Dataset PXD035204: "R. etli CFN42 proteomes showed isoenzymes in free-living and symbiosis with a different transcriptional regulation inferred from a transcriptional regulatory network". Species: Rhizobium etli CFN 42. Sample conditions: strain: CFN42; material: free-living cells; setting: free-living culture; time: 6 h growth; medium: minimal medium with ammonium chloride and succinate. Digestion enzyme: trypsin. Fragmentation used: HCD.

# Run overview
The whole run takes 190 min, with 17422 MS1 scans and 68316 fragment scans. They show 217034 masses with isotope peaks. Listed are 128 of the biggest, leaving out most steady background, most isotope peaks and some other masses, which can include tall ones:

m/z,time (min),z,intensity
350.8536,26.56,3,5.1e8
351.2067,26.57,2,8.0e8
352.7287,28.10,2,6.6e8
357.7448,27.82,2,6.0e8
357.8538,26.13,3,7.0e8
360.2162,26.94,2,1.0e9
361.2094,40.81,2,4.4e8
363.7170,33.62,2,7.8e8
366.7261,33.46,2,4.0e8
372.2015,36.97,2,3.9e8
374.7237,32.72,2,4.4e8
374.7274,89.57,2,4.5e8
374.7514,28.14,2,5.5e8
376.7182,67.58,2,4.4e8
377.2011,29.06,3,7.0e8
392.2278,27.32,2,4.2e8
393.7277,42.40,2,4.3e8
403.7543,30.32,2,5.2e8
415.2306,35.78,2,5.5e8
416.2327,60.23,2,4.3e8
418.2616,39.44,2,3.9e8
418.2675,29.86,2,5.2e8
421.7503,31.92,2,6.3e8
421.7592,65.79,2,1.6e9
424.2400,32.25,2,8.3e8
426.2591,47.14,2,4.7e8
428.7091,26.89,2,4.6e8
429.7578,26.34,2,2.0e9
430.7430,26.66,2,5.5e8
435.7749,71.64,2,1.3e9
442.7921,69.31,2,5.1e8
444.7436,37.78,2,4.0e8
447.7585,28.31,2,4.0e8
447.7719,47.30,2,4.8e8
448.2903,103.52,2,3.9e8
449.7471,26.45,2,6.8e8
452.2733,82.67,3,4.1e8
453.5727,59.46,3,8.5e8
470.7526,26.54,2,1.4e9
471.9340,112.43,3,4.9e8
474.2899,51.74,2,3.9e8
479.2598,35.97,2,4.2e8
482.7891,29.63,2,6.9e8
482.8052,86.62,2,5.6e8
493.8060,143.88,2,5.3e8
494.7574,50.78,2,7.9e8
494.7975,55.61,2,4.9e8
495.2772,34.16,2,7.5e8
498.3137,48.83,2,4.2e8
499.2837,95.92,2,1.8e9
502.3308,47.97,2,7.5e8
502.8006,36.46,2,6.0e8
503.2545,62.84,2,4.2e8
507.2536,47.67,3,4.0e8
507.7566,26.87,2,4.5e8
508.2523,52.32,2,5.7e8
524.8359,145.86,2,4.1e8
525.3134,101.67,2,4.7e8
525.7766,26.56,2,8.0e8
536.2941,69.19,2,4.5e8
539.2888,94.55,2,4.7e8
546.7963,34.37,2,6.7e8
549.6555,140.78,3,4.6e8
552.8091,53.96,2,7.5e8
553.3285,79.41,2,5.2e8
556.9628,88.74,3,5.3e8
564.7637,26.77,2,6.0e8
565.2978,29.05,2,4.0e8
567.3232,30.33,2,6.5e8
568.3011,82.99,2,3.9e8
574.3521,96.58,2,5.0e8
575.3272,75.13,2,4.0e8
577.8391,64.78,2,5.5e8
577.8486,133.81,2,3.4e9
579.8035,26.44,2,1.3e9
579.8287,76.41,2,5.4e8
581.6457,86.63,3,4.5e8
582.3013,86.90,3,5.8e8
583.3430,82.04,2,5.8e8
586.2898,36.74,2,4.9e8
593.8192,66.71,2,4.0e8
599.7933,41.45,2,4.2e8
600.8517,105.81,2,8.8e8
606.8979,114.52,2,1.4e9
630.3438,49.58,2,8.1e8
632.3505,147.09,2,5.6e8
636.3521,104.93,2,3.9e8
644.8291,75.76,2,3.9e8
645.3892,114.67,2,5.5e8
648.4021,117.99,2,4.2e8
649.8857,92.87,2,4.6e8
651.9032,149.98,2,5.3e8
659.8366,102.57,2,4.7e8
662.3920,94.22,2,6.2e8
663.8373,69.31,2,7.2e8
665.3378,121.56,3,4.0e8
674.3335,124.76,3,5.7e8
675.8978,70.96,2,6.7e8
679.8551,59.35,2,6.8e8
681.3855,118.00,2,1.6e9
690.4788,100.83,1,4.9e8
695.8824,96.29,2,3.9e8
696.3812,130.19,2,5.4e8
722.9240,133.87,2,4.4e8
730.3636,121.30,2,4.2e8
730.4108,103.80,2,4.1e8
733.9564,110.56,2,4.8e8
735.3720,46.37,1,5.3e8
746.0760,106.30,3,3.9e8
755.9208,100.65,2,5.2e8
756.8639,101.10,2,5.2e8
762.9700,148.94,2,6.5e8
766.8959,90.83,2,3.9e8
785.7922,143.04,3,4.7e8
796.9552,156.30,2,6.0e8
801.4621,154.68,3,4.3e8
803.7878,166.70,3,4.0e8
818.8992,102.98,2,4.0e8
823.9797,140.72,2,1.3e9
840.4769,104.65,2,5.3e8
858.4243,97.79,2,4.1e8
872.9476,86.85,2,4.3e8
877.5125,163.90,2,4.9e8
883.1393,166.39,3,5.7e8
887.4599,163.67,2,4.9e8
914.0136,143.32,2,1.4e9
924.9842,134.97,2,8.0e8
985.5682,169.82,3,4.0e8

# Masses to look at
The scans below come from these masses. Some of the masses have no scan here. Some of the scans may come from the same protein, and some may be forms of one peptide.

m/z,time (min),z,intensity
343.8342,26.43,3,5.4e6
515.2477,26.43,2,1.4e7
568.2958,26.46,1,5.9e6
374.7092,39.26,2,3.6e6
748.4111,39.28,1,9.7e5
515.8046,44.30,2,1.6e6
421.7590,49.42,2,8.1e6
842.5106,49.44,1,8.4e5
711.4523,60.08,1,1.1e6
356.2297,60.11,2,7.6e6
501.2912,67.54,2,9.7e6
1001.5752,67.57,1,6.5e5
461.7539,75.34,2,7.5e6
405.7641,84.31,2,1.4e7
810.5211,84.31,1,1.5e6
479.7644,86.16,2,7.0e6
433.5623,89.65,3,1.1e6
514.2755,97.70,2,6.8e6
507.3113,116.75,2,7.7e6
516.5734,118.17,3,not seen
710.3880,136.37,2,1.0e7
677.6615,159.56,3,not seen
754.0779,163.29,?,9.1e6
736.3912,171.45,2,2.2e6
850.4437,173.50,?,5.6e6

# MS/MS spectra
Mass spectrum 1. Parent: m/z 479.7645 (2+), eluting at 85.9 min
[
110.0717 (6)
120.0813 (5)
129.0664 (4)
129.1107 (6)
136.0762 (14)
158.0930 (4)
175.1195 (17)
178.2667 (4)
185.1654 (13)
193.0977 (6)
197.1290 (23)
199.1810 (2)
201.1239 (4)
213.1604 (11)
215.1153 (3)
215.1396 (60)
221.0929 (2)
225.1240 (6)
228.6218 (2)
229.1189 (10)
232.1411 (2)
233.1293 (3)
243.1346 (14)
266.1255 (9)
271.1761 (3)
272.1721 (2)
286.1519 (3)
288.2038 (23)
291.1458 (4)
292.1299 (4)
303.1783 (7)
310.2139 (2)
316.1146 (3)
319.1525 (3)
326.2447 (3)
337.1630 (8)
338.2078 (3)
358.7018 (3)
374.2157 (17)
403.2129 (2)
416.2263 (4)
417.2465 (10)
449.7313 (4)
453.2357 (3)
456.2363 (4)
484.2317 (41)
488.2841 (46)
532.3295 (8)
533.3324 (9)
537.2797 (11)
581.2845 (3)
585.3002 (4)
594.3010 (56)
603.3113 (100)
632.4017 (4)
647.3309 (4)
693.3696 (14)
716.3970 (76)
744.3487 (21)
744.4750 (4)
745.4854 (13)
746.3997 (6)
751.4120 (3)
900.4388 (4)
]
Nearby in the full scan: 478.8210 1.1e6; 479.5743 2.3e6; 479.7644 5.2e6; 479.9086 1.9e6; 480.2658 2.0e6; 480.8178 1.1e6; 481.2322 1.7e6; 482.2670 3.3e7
Proposed peptide: EIIDAELR 0.99
Source protein: DNA-binding transcriptional regulator NtrC (ntrC, Q2K8V2)
Fragment assignments:
y5 603.3113
y6 716.3970
a2 215.1396
y4 488.2841
y2 288.2038
y1 175.1195
b2 243.1346
int(ID) 229.1189
y3 417.2465
b2-H2O 225.1240
y5-H2O 585.3002
int(ID-CO) 201.1239
y1-NH3 158.0930
y6²⁺ 358.7018
b3-H2O 338.2078
b4-H2O 453.2357
int(DAE) 316.1146
y2-NH3 271.1761
Looks chimeric with: HQAFPYVGYAAGR, 3+, precursor 479.57. Ions: y2 232.1411, b2 266.1255, y3 303.1783, b3 337.1630, y4 374.2157, b4 484.2317, y5 537.2797, b5 581.2845, y6 594.3010, y7 693.3696, b6 744.3487, b8 900.4388

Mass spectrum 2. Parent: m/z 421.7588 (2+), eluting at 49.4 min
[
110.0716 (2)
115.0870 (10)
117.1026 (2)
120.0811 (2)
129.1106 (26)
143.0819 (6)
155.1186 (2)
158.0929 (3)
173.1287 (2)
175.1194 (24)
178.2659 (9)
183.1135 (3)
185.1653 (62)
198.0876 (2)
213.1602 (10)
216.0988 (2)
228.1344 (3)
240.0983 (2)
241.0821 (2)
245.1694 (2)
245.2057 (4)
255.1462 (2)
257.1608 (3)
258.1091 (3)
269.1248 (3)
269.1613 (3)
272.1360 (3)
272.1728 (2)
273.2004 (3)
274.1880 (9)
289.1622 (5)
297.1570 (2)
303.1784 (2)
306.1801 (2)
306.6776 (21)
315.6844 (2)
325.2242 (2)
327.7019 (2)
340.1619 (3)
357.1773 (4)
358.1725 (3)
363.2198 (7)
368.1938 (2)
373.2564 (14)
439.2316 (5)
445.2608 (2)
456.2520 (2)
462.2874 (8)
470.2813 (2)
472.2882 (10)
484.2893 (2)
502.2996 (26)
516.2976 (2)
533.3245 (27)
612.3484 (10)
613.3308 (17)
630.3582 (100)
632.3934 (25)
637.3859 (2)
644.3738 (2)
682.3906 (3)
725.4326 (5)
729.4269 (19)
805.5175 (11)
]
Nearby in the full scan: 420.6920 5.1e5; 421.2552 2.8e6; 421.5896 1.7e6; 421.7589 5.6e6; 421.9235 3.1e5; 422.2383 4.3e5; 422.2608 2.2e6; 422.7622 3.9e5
Proposed peptide: LVQEVVR 0.98
Source protein: Glycosyltransferase protein (pssG, Q2K5A1)
Fragment assignments:
y5 630.3582
a2 185.1653
y4 502.2996
y1 175.1194
y5-H2O²⁺ 306.6776
y6 729.4269
y5-NH3 613.3308
y3 373.2564
b2 213.1602
y5-H2O 612.3484
y2 274.1880
int(VQE) 357.1773
y2-NH3 257.1608
int(QE) 258.1091
int(VQ) 228.1344
y1-NH3 158.0929
y5²⁺ 315.6844
int(QE-H2O) 240.0983
y4-H2O 484.2893

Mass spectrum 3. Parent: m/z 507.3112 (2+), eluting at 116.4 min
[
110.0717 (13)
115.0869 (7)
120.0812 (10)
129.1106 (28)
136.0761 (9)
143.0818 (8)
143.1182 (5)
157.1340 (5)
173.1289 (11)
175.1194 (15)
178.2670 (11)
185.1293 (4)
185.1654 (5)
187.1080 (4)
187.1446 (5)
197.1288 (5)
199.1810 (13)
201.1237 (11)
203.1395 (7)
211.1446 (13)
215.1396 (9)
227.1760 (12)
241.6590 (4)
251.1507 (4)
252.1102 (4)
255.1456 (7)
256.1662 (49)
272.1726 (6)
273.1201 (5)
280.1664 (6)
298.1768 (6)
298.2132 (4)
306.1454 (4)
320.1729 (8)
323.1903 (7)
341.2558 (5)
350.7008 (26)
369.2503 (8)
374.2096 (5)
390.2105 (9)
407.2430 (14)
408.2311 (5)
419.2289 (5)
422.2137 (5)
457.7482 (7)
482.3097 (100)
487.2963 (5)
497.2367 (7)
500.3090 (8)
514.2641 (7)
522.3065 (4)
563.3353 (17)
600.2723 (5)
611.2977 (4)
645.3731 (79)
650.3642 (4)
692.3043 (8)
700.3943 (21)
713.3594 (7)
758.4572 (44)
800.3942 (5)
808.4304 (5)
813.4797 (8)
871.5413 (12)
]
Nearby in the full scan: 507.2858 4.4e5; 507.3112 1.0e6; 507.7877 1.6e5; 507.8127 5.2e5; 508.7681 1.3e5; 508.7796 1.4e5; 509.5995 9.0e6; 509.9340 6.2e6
Proposed peptide: AALLYPLPR 0.99
Source protein: Glycosyltransferase protein (pssG, Q2K5A1)
Fragment assignments:
y4 482.3097
y5 645.3731
b3 256.1662
y6 758.4572
y1 175.1194
int(LL-CO) 199.1810
int(PL) 211.1446
int(LL) 227.1760
y7 871.5413
Y immonium 136.0761
b4 369.2503
b2 143.0818
y5²⁺ 323.1903
y2-NH3 255.1456
a2 115.0869
y2 272.1726
int(LYP) 374.2096
a4 341.2558
int(AL-CO) 157.1340
int(LLYP) 487.2963
int(ALL) 298.2132
int(AL) 185.1293
y4²⁺ 241.6590

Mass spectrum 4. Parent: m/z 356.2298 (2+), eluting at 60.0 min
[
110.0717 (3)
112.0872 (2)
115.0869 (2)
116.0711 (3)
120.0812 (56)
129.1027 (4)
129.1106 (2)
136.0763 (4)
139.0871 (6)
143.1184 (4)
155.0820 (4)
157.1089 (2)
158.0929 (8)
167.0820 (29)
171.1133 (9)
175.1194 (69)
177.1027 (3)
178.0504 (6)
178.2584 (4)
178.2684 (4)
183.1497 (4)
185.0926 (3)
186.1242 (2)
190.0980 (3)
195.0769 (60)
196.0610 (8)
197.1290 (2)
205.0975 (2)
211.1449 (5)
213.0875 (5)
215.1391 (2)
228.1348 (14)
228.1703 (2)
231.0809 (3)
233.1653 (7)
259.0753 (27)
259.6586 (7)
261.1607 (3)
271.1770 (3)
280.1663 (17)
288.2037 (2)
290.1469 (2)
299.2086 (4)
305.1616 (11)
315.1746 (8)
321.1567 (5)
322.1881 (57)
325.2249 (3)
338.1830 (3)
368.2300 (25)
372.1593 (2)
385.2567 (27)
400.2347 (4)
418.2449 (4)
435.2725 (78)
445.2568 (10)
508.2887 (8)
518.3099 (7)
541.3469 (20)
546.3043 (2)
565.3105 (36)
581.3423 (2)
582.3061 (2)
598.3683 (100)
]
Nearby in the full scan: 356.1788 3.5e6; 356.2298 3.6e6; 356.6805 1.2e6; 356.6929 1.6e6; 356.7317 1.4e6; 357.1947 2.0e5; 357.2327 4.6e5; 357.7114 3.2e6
Proposed peptide: IGGVPLR 0.99
Source protein: Glycosyltransferase protein (pssG, Q2K5A1)
Fragment assignments:
y6 598.3683
y1 175.1194
y3 385.2567
y3-NH3 368.2300
y5 541.3469
b3 228.1348
b2 171.1133
y1-NH3 158.0929
a2 143.1184
y5²⁺ 271.1770
y1-H2O 157.1089
R-NH3 immonium 112.0872
y2 288.2037
y6-NH3 581.3423

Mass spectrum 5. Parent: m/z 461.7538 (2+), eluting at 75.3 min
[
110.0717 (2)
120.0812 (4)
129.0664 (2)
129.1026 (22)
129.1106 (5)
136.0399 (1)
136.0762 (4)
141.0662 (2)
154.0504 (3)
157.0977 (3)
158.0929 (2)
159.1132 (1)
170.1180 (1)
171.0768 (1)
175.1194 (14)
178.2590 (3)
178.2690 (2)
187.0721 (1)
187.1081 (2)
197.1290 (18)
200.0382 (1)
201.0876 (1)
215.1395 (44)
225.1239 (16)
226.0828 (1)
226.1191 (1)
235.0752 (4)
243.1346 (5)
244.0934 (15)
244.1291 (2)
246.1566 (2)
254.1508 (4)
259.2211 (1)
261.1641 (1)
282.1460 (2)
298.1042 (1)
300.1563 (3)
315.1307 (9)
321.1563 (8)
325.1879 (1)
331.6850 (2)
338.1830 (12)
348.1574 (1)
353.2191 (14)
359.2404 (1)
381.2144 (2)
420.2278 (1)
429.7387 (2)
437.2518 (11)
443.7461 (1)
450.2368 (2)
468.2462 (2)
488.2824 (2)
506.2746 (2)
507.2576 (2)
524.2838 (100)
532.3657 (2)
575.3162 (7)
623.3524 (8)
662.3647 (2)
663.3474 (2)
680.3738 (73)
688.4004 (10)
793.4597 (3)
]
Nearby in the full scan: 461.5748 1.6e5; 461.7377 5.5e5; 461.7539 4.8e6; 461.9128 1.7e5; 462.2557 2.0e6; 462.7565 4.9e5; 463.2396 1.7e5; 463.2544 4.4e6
Proposed peptide: ELGVSVYR 0.99
Source protein: DNA-binding transcriptional regulator NtrC (ntrC, Q2K8V2)
Fragment assignments:
y4 524.2838
y6 680.3738
a2 215.1395
int(GV-CO) 129.1026
b2-H2O 225.1239
y1 175.1194
y2 338.1830
y3 437.2518
y2-NH3 321.1563
y5 623.3524
b2 243.1346
Y immonium 136.0762
y7 793.4597
b3 300.1563
int(GV) 157.0977
b5-H2O 468.2462
int(GVS) 244.1291
int(VS) 187.1081
y6-NH3 663.3474
y6-H2O²⁺ 331.6850
b4-H2O 381.2144
y4-H2O 506.2746
b3-H2O 282.1460
y4-NH3 507.2576
y6-H2O 662.3647
y1-NH3 158.0929
int(VS-CO) 159.1132
int(GVS-H2O) 226.1191
y3-NH3 420.2278

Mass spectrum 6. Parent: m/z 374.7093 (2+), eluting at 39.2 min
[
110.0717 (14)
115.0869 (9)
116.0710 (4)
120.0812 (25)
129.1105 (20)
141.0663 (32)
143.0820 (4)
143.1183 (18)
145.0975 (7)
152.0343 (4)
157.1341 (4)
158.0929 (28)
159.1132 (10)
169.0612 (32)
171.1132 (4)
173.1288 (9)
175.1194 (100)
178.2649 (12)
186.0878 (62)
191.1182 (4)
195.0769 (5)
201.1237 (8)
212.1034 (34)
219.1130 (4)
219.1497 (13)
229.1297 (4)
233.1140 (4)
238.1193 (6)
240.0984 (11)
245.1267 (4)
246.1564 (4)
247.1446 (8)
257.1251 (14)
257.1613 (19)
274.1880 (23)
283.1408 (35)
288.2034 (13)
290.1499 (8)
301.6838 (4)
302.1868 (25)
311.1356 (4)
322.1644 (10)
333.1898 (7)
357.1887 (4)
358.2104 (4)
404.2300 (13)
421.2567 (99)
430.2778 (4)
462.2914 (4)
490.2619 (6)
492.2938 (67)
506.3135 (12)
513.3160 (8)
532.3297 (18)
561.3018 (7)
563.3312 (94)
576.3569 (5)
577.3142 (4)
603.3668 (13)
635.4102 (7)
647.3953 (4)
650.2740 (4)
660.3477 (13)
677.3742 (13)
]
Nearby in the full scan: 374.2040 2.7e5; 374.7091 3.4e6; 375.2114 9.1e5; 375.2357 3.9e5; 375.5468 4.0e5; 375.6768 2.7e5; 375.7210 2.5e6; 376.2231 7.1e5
Proposed peptide: ANAAFVR 0.99
Source protein: Probable DNA glycosylase protein (RHE_CH00556, Q2KCR2)
Fragment assignments:
y1 175.1194
y3 421.2567
y5 563.3312
y4 492.2938
b2 186.0878
b2-NH3 169.0612
a2 158.0929
F immonium 120.0812
y2 274.1880
y2-NH3 257.1613
b3 257.1251
y6-NH3 660.3477
y6 677.3742
y3-NH3 404.2300
int(FV-CO) 219.1497
b3-NH3 240.0984
int(AA-CO) 115.0869
int(AAF) 290.1499
int(FV) 247.1446
b4-NH3 311.1356
int(AA) 143.0820
a3 229.1297
int(AF-CO) 191.1182
int(AF) 219.1130

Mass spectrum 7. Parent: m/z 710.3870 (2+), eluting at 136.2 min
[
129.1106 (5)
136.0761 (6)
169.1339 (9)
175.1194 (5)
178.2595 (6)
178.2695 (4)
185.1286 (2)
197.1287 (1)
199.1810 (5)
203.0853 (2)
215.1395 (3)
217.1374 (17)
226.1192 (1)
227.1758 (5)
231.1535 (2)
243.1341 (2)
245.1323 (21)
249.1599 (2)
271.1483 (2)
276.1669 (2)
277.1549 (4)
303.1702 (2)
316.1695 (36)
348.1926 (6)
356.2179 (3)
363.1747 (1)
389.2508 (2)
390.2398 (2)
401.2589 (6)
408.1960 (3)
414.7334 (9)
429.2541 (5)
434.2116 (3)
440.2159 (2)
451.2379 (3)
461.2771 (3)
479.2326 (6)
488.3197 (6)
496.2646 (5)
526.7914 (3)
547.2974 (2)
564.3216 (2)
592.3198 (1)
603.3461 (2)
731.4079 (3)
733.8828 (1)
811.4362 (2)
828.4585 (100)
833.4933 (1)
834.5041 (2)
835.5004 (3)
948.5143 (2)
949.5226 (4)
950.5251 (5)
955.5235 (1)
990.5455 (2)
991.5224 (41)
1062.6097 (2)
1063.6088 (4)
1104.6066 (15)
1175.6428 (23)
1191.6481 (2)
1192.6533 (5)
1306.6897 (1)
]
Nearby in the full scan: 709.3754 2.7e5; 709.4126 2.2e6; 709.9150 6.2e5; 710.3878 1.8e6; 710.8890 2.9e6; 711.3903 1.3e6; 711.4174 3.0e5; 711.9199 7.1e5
Proposed peptide: LMALYPQDVITR 0.99
Source protein: DNA-binding transcriptional regulator NtrC (ntrC, Q2K8V2)
Fragment assignments:
y7 828.4585
y8 991.5224
b3 316.1695
y10 1175.6428
b2 245.1323
a2 217.1374
y9 1104.6066
y7²⁺ 414.7334
a4 401.2589
Y immonium 136.0761
int(ALY) 348.1926
y4 488.3197
int(MALY) 479.2326
b4 429.2541
y8²⁺ 496.2646
y1 175.1194
int(LY) 277.1549
y6 731.4079
int(IT) 215.1395
y5 603.3461
a5 564.3216
int(LY-CO) 249.1599
int(AL) 185.1286
int(MA) 203.0853
y7-NH3 811.4362
y3 389.2508
y2 276.1669
int(PQDV) 440.2159
y11 1306.6897
b5 592.3198
int(IT-H2O) 197.1287
int(PQ) 226.1192

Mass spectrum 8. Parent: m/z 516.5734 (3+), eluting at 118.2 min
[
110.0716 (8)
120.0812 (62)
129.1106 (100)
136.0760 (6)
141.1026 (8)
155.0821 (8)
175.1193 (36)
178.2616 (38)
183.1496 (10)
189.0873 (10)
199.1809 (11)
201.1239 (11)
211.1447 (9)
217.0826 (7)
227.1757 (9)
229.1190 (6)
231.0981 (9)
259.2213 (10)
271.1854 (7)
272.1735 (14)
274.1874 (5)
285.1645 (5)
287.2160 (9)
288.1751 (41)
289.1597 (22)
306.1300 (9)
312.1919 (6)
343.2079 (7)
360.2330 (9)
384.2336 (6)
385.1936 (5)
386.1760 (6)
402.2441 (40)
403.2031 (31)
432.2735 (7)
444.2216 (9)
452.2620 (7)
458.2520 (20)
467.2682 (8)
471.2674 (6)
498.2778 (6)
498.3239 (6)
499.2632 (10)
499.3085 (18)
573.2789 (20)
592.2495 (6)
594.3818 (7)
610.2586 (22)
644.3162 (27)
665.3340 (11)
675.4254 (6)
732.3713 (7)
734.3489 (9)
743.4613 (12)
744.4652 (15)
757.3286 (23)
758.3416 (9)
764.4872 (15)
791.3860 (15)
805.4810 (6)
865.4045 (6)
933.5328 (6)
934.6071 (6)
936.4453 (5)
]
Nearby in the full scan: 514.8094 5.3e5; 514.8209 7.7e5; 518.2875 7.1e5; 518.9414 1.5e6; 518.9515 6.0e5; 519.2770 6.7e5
Proposed peptide: EHGSAGAFFADWPR 0.99
Source protein: Probable DNA glycosylase protein (RHE_CH00556, Q2KCR2)
Fragment assignments:
F immonium 120.0812
y1 175.1193
y5 644.3162
b8 757.3286
b7 610.2586
y4 573.2789
y3 458.2520
y6 791.3860
y2 272.1735
H immonium 110.0716
b7-H2O 592.2495

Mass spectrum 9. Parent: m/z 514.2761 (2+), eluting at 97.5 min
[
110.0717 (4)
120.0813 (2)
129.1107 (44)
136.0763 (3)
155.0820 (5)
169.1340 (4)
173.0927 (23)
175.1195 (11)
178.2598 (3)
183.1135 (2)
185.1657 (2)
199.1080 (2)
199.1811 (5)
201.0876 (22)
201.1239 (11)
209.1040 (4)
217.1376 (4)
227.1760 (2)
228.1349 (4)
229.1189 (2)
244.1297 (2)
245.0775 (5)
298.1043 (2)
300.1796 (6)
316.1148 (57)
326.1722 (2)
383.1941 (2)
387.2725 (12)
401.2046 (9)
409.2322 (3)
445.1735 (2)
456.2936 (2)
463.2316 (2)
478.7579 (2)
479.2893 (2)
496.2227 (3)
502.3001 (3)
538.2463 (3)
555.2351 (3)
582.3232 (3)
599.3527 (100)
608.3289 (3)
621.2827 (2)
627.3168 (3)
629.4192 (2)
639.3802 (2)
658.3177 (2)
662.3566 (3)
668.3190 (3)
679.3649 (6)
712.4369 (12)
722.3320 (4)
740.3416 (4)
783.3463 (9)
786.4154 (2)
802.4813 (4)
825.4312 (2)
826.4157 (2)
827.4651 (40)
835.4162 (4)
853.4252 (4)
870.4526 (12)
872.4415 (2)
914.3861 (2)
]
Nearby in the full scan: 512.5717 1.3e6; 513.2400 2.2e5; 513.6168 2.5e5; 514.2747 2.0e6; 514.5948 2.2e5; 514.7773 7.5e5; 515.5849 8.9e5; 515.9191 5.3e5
Proposed peptide: AEDIPDLVR 0.99
Source protein: DNA-binding transcriptional regulator NtrC (ntrC, Q2K8V2)
Fragment assignments:
y5 599.3527
b3 316.1148
y7 827.4651
a2 173.0927
b2 201.0876
y3 387.2725
y6 712.4369
y1 175.1195
int(DI-CO) 201.1239
y5²⁺ 300.1796
int(ED) 245.0775
b8 853.4252
b8-H2O 835.4162
y5-NH3 582.3232
y4 502.3001
int(DIP) 326.1722
b3-H2O 298.1043
int(DI) 229.1189
y8²⁺ 478.7579

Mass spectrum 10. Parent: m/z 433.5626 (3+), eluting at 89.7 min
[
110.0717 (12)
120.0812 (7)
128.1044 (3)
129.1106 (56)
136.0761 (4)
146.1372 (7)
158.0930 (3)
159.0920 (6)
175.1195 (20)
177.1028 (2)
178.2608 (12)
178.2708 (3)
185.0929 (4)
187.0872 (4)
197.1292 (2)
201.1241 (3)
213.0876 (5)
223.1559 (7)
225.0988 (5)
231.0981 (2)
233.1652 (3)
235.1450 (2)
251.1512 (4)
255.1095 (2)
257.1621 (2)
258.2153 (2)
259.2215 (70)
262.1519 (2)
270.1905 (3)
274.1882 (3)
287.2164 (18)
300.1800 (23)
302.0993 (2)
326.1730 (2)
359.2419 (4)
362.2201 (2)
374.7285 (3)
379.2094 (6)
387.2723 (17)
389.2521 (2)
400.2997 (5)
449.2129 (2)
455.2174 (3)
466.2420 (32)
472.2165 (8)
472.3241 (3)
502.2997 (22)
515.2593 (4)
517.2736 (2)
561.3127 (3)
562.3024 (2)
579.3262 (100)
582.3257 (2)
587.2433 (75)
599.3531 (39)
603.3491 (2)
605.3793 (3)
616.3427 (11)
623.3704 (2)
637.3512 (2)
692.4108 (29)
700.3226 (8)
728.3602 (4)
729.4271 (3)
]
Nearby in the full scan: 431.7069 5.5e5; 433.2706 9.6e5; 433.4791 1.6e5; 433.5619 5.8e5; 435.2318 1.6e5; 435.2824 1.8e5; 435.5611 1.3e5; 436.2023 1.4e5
Against scan 9, the neutral mass is about 271.13 Da heavier. Recurring here: that scan's y1, y3, y4, y5 and y5²⁺. Moved by the same mass: scan 9's b2 to 472.2165 (b4 here), b3 to 587.2433 (b5 here).
Proposed peptide: DRAEDIPDLVR 0.99
Source protein: DNA-binding transcriptional regulator NtrC (ntrC, Q2K8V2)
Fragment assignments:
b5 587.2433
y5 599.3531
y5²⁺ 300.1800
y4 502.2997
y1 175.1195
y3 387.2723
b6 700.3226
b4 472.2165
int(EDIP) 455.2174
y1-NH3 158.0930
y2 274.1882
b2-NH3 255.1095
int(DIP) 326.1730
y5-NH3 582.3257
y2-NH3 257.1621

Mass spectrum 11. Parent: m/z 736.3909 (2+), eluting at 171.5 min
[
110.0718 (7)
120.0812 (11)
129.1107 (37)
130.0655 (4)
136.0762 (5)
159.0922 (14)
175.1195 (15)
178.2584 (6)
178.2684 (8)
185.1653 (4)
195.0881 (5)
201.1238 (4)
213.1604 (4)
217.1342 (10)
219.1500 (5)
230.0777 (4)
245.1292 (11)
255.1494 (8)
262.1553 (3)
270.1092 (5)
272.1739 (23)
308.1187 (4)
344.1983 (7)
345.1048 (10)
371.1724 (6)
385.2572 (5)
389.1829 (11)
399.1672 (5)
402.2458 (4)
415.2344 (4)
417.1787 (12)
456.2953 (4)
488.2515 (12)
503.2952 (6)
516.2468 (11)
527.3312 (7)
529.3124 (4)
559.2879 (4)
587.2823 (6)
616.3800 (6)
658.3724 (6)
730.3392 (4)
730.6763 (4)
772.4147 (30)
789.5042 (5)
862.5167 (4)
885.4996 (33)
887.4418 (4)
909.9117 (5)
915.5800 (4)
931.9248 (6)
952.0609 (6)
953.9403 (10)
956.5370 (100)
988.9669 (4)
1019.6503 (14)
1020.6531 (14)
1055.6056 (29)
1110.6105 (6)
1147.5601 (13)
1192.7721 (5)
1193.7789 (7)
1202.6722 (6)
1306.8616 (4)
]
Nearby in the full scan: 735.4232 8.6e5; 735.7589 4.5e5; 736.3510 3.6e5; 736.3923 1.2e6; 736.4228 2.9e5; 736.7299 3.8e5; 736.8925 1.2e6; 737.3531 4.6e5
Proposed peptide: N[Deamidated]GPFVAINMAAIPR 0.98
Source protein: DNA-binding transcriptional regulator NtrC (ntrC, Q2K8V2)
Fragment assignments:
y9 956.5370
y8 885.4996
y7 772.4147
y10 1055.6056
y2 272.1739
y1 175.1195
b4 417.1787
a5 488.2515
a4 389.1829
b5 516.2468
F immonium 120.0812
int(PF) 245.1292
int(PF-CO) 217.1342
y2-NH3 255.1494
y5 527.3312
int(PFV) 344.1983
y6 658.3724
y11 1202.6722
b6 587.2823
b3 270.1092
b4-H2O 399.1672
y3 385.2572
y4 456.2953
int(PFVA) 415.2344
a6 559.2879

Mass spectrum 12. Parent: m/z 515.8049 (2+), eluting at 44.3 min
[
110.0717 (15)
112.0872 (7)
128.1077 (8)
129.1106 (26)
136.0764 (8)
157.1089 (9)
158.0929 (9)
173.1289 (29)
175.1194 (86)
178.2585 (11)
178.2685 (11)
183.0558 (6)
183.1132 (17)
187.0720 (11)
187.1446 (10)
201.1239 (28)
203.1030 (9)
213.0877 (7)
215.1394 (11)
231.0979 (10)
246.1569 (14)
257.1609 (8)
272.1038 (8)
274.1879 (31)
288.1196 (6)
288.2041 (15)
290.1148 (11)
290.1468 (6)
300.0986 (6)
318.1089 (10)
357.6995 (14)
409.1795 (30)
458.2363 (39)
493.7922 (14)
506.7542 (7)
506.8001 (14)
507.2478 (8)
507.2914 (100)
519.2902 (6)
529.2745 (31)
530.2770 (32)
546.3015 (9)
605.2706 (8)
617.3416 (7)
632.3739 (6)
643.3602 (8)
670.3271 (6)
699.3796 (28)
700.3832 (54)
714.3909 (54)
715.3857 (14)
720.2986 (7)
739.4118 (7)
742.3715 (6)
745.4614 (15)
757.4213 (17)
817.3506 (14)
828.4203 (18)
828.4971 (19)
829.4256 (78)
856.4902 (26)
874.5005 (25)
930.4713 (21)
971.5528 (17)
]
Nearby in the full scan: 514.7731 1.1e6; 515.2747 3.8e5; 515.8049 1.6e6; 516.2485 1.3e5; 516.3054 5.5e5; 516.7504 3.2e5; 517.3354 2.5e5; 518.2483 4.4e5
Proposed peptide: RELLGSTVR 0.60 / RELLGTSVR 0.40
More than one peptide fits the precursor and some of the fragments.
Source protein: Glycosyltransferase protein (pssG, Q2K5A1), if the peptide is right
Fragment assignments for the first candidate:
precursor-NH3²⁺ 507.2914
y1 175.1194
y2 274.1879
b8 856.4902
y8 874.5005
a8 828.4971
b7 757.4213
y7 745.4614
precursor-H2O²⁺ 506.8001
y1-NH3 158.0929
y1-H2O 157.1089
y2-NH3 257.1609
b7-H2O 739.4118
R-NH3 immonium 112.0872
y6 632.3739
y5 519.2902
Looks chimeric with: VTEGLAPGER, 2+, precursor 514.77. Ions: b2 201.1239, y4 458.2363, y5 529.2745, y7 699.3796, y8 828.4203

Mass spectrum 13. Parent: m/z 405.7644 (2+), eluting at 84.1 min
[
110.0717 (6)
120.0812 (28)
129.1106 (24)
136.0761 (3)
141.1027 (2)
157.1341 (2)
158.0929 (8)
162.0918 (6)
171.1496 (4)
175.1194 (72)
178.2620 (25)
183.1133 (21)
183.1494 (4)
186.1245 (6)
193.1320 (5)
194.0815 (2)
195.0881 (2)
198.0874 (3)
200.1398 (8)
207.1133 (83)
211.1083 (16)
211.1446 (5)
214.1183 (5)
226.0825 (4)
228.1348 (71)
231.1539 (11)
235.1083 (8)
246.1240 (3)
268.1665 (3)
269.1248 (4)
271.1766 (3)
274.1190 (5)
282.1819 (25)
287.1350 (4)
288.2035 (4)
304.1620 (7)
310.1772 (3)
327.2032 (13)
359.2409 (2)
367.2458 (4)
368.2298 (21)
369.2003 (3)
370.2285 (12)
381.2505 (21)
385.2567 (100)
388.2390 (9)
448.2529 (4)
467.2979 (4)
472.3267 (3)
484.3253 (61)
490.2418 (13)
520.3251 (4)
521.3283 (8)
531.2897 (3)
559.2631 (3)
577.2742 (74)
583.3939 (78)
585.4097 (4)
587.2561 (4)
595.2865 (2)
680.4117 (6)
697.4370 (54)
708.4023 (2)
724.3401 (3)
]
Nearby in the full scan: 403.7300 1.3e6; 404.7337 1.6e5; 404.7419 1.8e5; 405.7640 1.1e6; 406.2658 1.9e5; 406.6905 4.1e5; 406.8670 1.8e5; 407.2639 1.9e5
Proposed peptide: LNVVPLR 0.99
Source protein: DNA-binding transcriptional regulator NtrC (ntrC, Q2K8V2)
Fragment assignments:
y3 385.2567
y5 583.3939
y1 175.1194
b2 228.1348
y4 484.3253
y6 697.4370
y3-NH3 368.2298
b2-NH3 211.1083
b3 327.2032
a2 200.1398
y1-NH3 158.0929
int(NV-CO) 186.1245
y6-NH3 680.4117
int(NV) 214.1183
int(PL) 211.1446
y2 288.2035
int(PL-CO) 183.1494
y3-H2O 367.2458
y4-NH3 467.2979
y2-NH3 271.1766
b3-NH3 310.1772

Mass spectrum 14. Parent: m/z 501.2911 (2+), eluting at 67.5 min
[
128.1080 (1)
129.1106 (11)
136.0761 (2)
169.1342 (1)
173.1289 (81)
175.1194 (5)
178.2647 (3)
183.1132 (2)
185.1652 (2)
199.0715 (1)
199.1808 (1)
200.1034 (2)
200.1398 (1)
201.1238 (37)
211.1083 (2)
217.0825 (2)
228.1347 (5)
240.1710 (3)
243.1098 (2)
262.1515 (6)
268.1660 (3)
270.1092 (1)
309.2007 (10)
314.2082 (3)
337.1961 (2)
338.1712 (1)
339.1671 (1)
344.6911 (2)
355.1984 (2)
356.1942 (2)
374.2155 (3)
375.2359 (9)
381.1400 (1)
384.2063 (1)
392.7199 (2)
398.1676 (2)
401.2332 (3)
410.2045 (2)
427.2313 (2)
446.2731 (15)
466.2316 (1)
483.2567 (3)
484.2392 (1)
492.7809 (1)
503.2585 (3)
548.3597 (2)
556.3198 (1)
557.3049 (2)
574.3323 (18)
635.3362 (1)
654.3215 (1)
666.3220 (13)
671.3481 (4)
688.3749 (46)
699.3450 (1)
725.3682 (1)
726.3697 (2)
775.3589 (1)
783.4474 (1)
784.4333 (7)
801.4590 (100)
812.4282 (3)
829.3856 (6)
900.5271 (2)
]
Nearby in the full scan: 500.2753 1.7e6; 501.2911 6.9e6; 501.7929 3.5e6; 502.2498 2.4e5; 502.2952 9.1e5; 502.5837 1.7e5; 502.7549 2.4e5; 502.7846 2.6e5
Proposed peptide: TVLNQALSR 0.99
Source protein: DNA-binding transcriptional regulator NtrC (ntrC, Q2K8V2)
Fragment assignments:
y7 801.4590
a2 173.1289
y6 688.3749
b2 201.1238
y5 574.3323
y4 446.2731
y3 375.2359
y7-NH3 784.4333
y2 262.1515
y1 175.1194
int(LN) 228.1347
y6-NH3 671.3481
b3 314.2082
y7²⁺ 401.2332
y5-NH3 557.3049
y8 900.5271
int(LNQ) 356.1942
y6²⁺ 344.6911
b2-H2O 183.1132
int(LNQA) 427.2313
y7-NH3²⁺ 392.7199
int(QA) 200.1034
int(NQ) 243.1098
int(LN-CO) 200.1398
y7-H2O 783.4474
precursor-NH3²⁺ 492.7809

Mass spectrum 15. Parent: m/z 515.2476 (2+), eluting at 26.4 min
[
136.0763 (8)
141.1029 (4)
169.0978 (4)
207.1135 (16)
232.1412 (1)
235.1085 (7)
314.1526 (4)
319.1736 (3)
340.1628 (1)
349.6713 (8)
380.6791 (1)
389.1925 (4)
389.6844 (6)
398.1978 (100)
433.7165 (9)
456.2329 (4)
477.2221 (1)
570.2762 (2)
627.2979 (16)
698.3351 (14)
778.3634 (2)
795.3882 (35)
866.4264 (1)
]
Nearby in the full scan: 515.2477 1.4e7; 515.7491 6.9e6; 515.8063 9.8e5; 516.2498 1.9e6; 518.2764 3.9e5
Proposed peptide: YAPAGNHSGR 0.99
Source protein: Glycosyltransferase protein (pssG, Q2K5A1)
Fragment assignments:
y8²⁺ 398.1978
y8 795.3882
y6 627.2979
a2 207.1135
y7 698.3351
y9²⁺ 433.7165
y7²⁺ 349.6713
Y immonium 136.0763
b2 235.1085
y8-NH3²⁺ 389.6844
int(AP) 169.0978
int(AP-CO) 141.1029
y6²⁺ 314.1526
y8-H2O²⁺ 389.1925
y4 456.2329
y3 319.1736
y5 570.2762
y8-NH3 778.3634
int(PAGN) 340.1628
y9 866.4264
int(PAGNH) 477.2221
y2 232.1412

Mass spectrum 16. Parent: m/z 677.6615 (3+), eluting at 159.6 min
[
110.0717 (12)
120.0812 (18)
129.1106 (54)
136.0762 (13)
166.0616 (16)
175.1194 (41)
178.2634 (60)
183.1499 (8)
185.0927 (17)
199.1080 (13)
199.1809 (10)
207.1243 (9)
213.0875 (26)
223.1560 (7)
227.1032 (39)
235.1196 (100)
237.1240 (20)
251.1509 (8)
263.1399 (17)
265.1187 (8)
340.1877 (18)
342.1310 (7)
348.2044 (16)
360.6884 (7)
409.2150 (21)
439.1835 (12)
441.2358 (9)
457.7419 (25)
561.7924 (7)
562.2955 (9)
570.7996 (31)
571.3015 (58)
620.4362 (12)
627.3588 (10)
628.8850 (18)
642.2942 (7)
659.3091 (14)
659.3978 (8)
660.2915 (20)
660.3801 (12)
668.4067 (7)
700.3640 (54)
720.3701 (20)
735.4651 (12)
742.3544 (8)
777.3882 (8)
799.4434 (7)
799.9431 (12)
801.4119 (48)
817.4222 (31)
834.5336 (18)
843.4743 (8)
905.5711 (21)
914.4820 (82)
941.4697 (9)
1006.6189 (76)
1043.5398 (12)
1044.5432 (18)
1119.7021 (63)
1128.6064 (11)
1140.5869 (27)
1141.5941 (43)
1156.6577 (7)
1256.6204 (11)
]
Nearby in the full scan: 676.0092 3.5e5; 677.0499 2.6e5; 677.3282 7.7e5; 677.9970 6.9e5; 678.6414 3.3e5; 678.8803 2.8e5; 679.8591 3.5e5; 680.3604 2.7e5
Proposed peptide: TYFASFGDNLPPPGLYDR at M+1 0.90
Source protein: DNA-binding transcriptional regulator NtrC (ntrC, Q2K8V2)
Fragment assignments:
y8 914.4820
y10²⁺ 571.3015
y10 1141.5941
y1 175.1194
y7 817.4222
y8²⁺ 457.7419
y7²⁺ 409.2150
y6 720.3701
a2 237.1240
F immonium 120.0812
Y immonium 136.0762
y11 1256.6204
y10-H2O²⁺ 562.2955
b2 265.1187
y6²⁺ 360.6884

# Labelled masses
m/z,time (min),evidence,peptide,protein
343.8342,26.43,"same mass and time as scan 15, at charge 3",YAPAGNHSGR,pssG
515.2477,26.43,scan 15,YAPAGNHSGR,pssG
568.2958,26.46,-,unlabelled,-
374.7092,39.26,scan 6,ANAAFVR,Probable DNA glycosylase protein (Q2KCR2)
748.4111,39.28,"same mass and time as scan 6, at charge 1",ANAAFVR,Probable DNA glycosylase protein (Q2KCR2)
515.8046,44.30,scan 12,RELLGSTVR (uncertain),"pssG, if the peptide is right"
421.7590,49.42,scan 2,LVQEVVR,pssG
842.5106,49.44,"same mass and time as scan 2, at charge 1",LVQEVVR,pssG
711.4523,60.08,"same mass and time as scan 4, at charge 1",IGGVPLR,pssG
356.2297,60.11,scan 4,IGGVPLR,pssG
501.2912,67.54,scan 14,TVLNQALSR,ntrC
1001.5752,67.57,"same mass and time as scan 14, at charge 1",TVLNQALSR,ntrC
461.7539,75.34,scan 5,ELGVSVYR,ntrC
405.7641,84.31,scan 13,LNVVPLR,ntrC
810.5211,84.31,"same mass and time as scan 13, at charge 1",LNVVPLR,ntrC
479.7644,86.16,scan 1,EIIDAELR,ntrC
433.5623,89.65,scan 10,DRAEDIPDLVR,ntrC
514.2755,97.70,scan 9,AEDIPDLVR,ntrC
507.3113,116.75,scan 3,AALLYPLPR,pssG
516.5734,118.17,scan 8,EHGSAGAFFADWPR,Probable DNA glycosylase protein (Q2KCR2)
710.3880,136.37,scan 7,LMALYPQDVITR,ntrC
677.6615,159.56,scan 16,TYFASFGDNLPPPGLYDR at M+1,ntrC
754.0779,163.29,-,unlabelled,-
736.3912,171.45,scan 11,N[Deamidated]GPFVAINMAAIPR,ntrC
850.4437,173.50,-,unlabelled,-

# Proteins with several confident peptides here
- Scans 1, 5, 7, 9, 10, 11, 13, 14 and 16: 9 peptides of DNA-binding transcriptional regulator NtrC (ntrC, Q2K8V2). These scans cover residues 16-24, 187-200, 299-305, 311-321, 364-383, 413-430 and 471-478 of its 483 residues.
- Scans 2, 3, 4 and 15: 4 peptides of Glycosyltransferase protein (pssG, Q2K5A1). These scans cover residues 292-298, 310-318 and 342-358 of its 358 residues. Scan 12 may belong here too.
- Scans 6 and 8: 2 peptides of Probable DNA glycosylase protein (RHE_CH00556, Q2KCR2). These scans cover residues 109-115 and 120-133 of its 227 residues.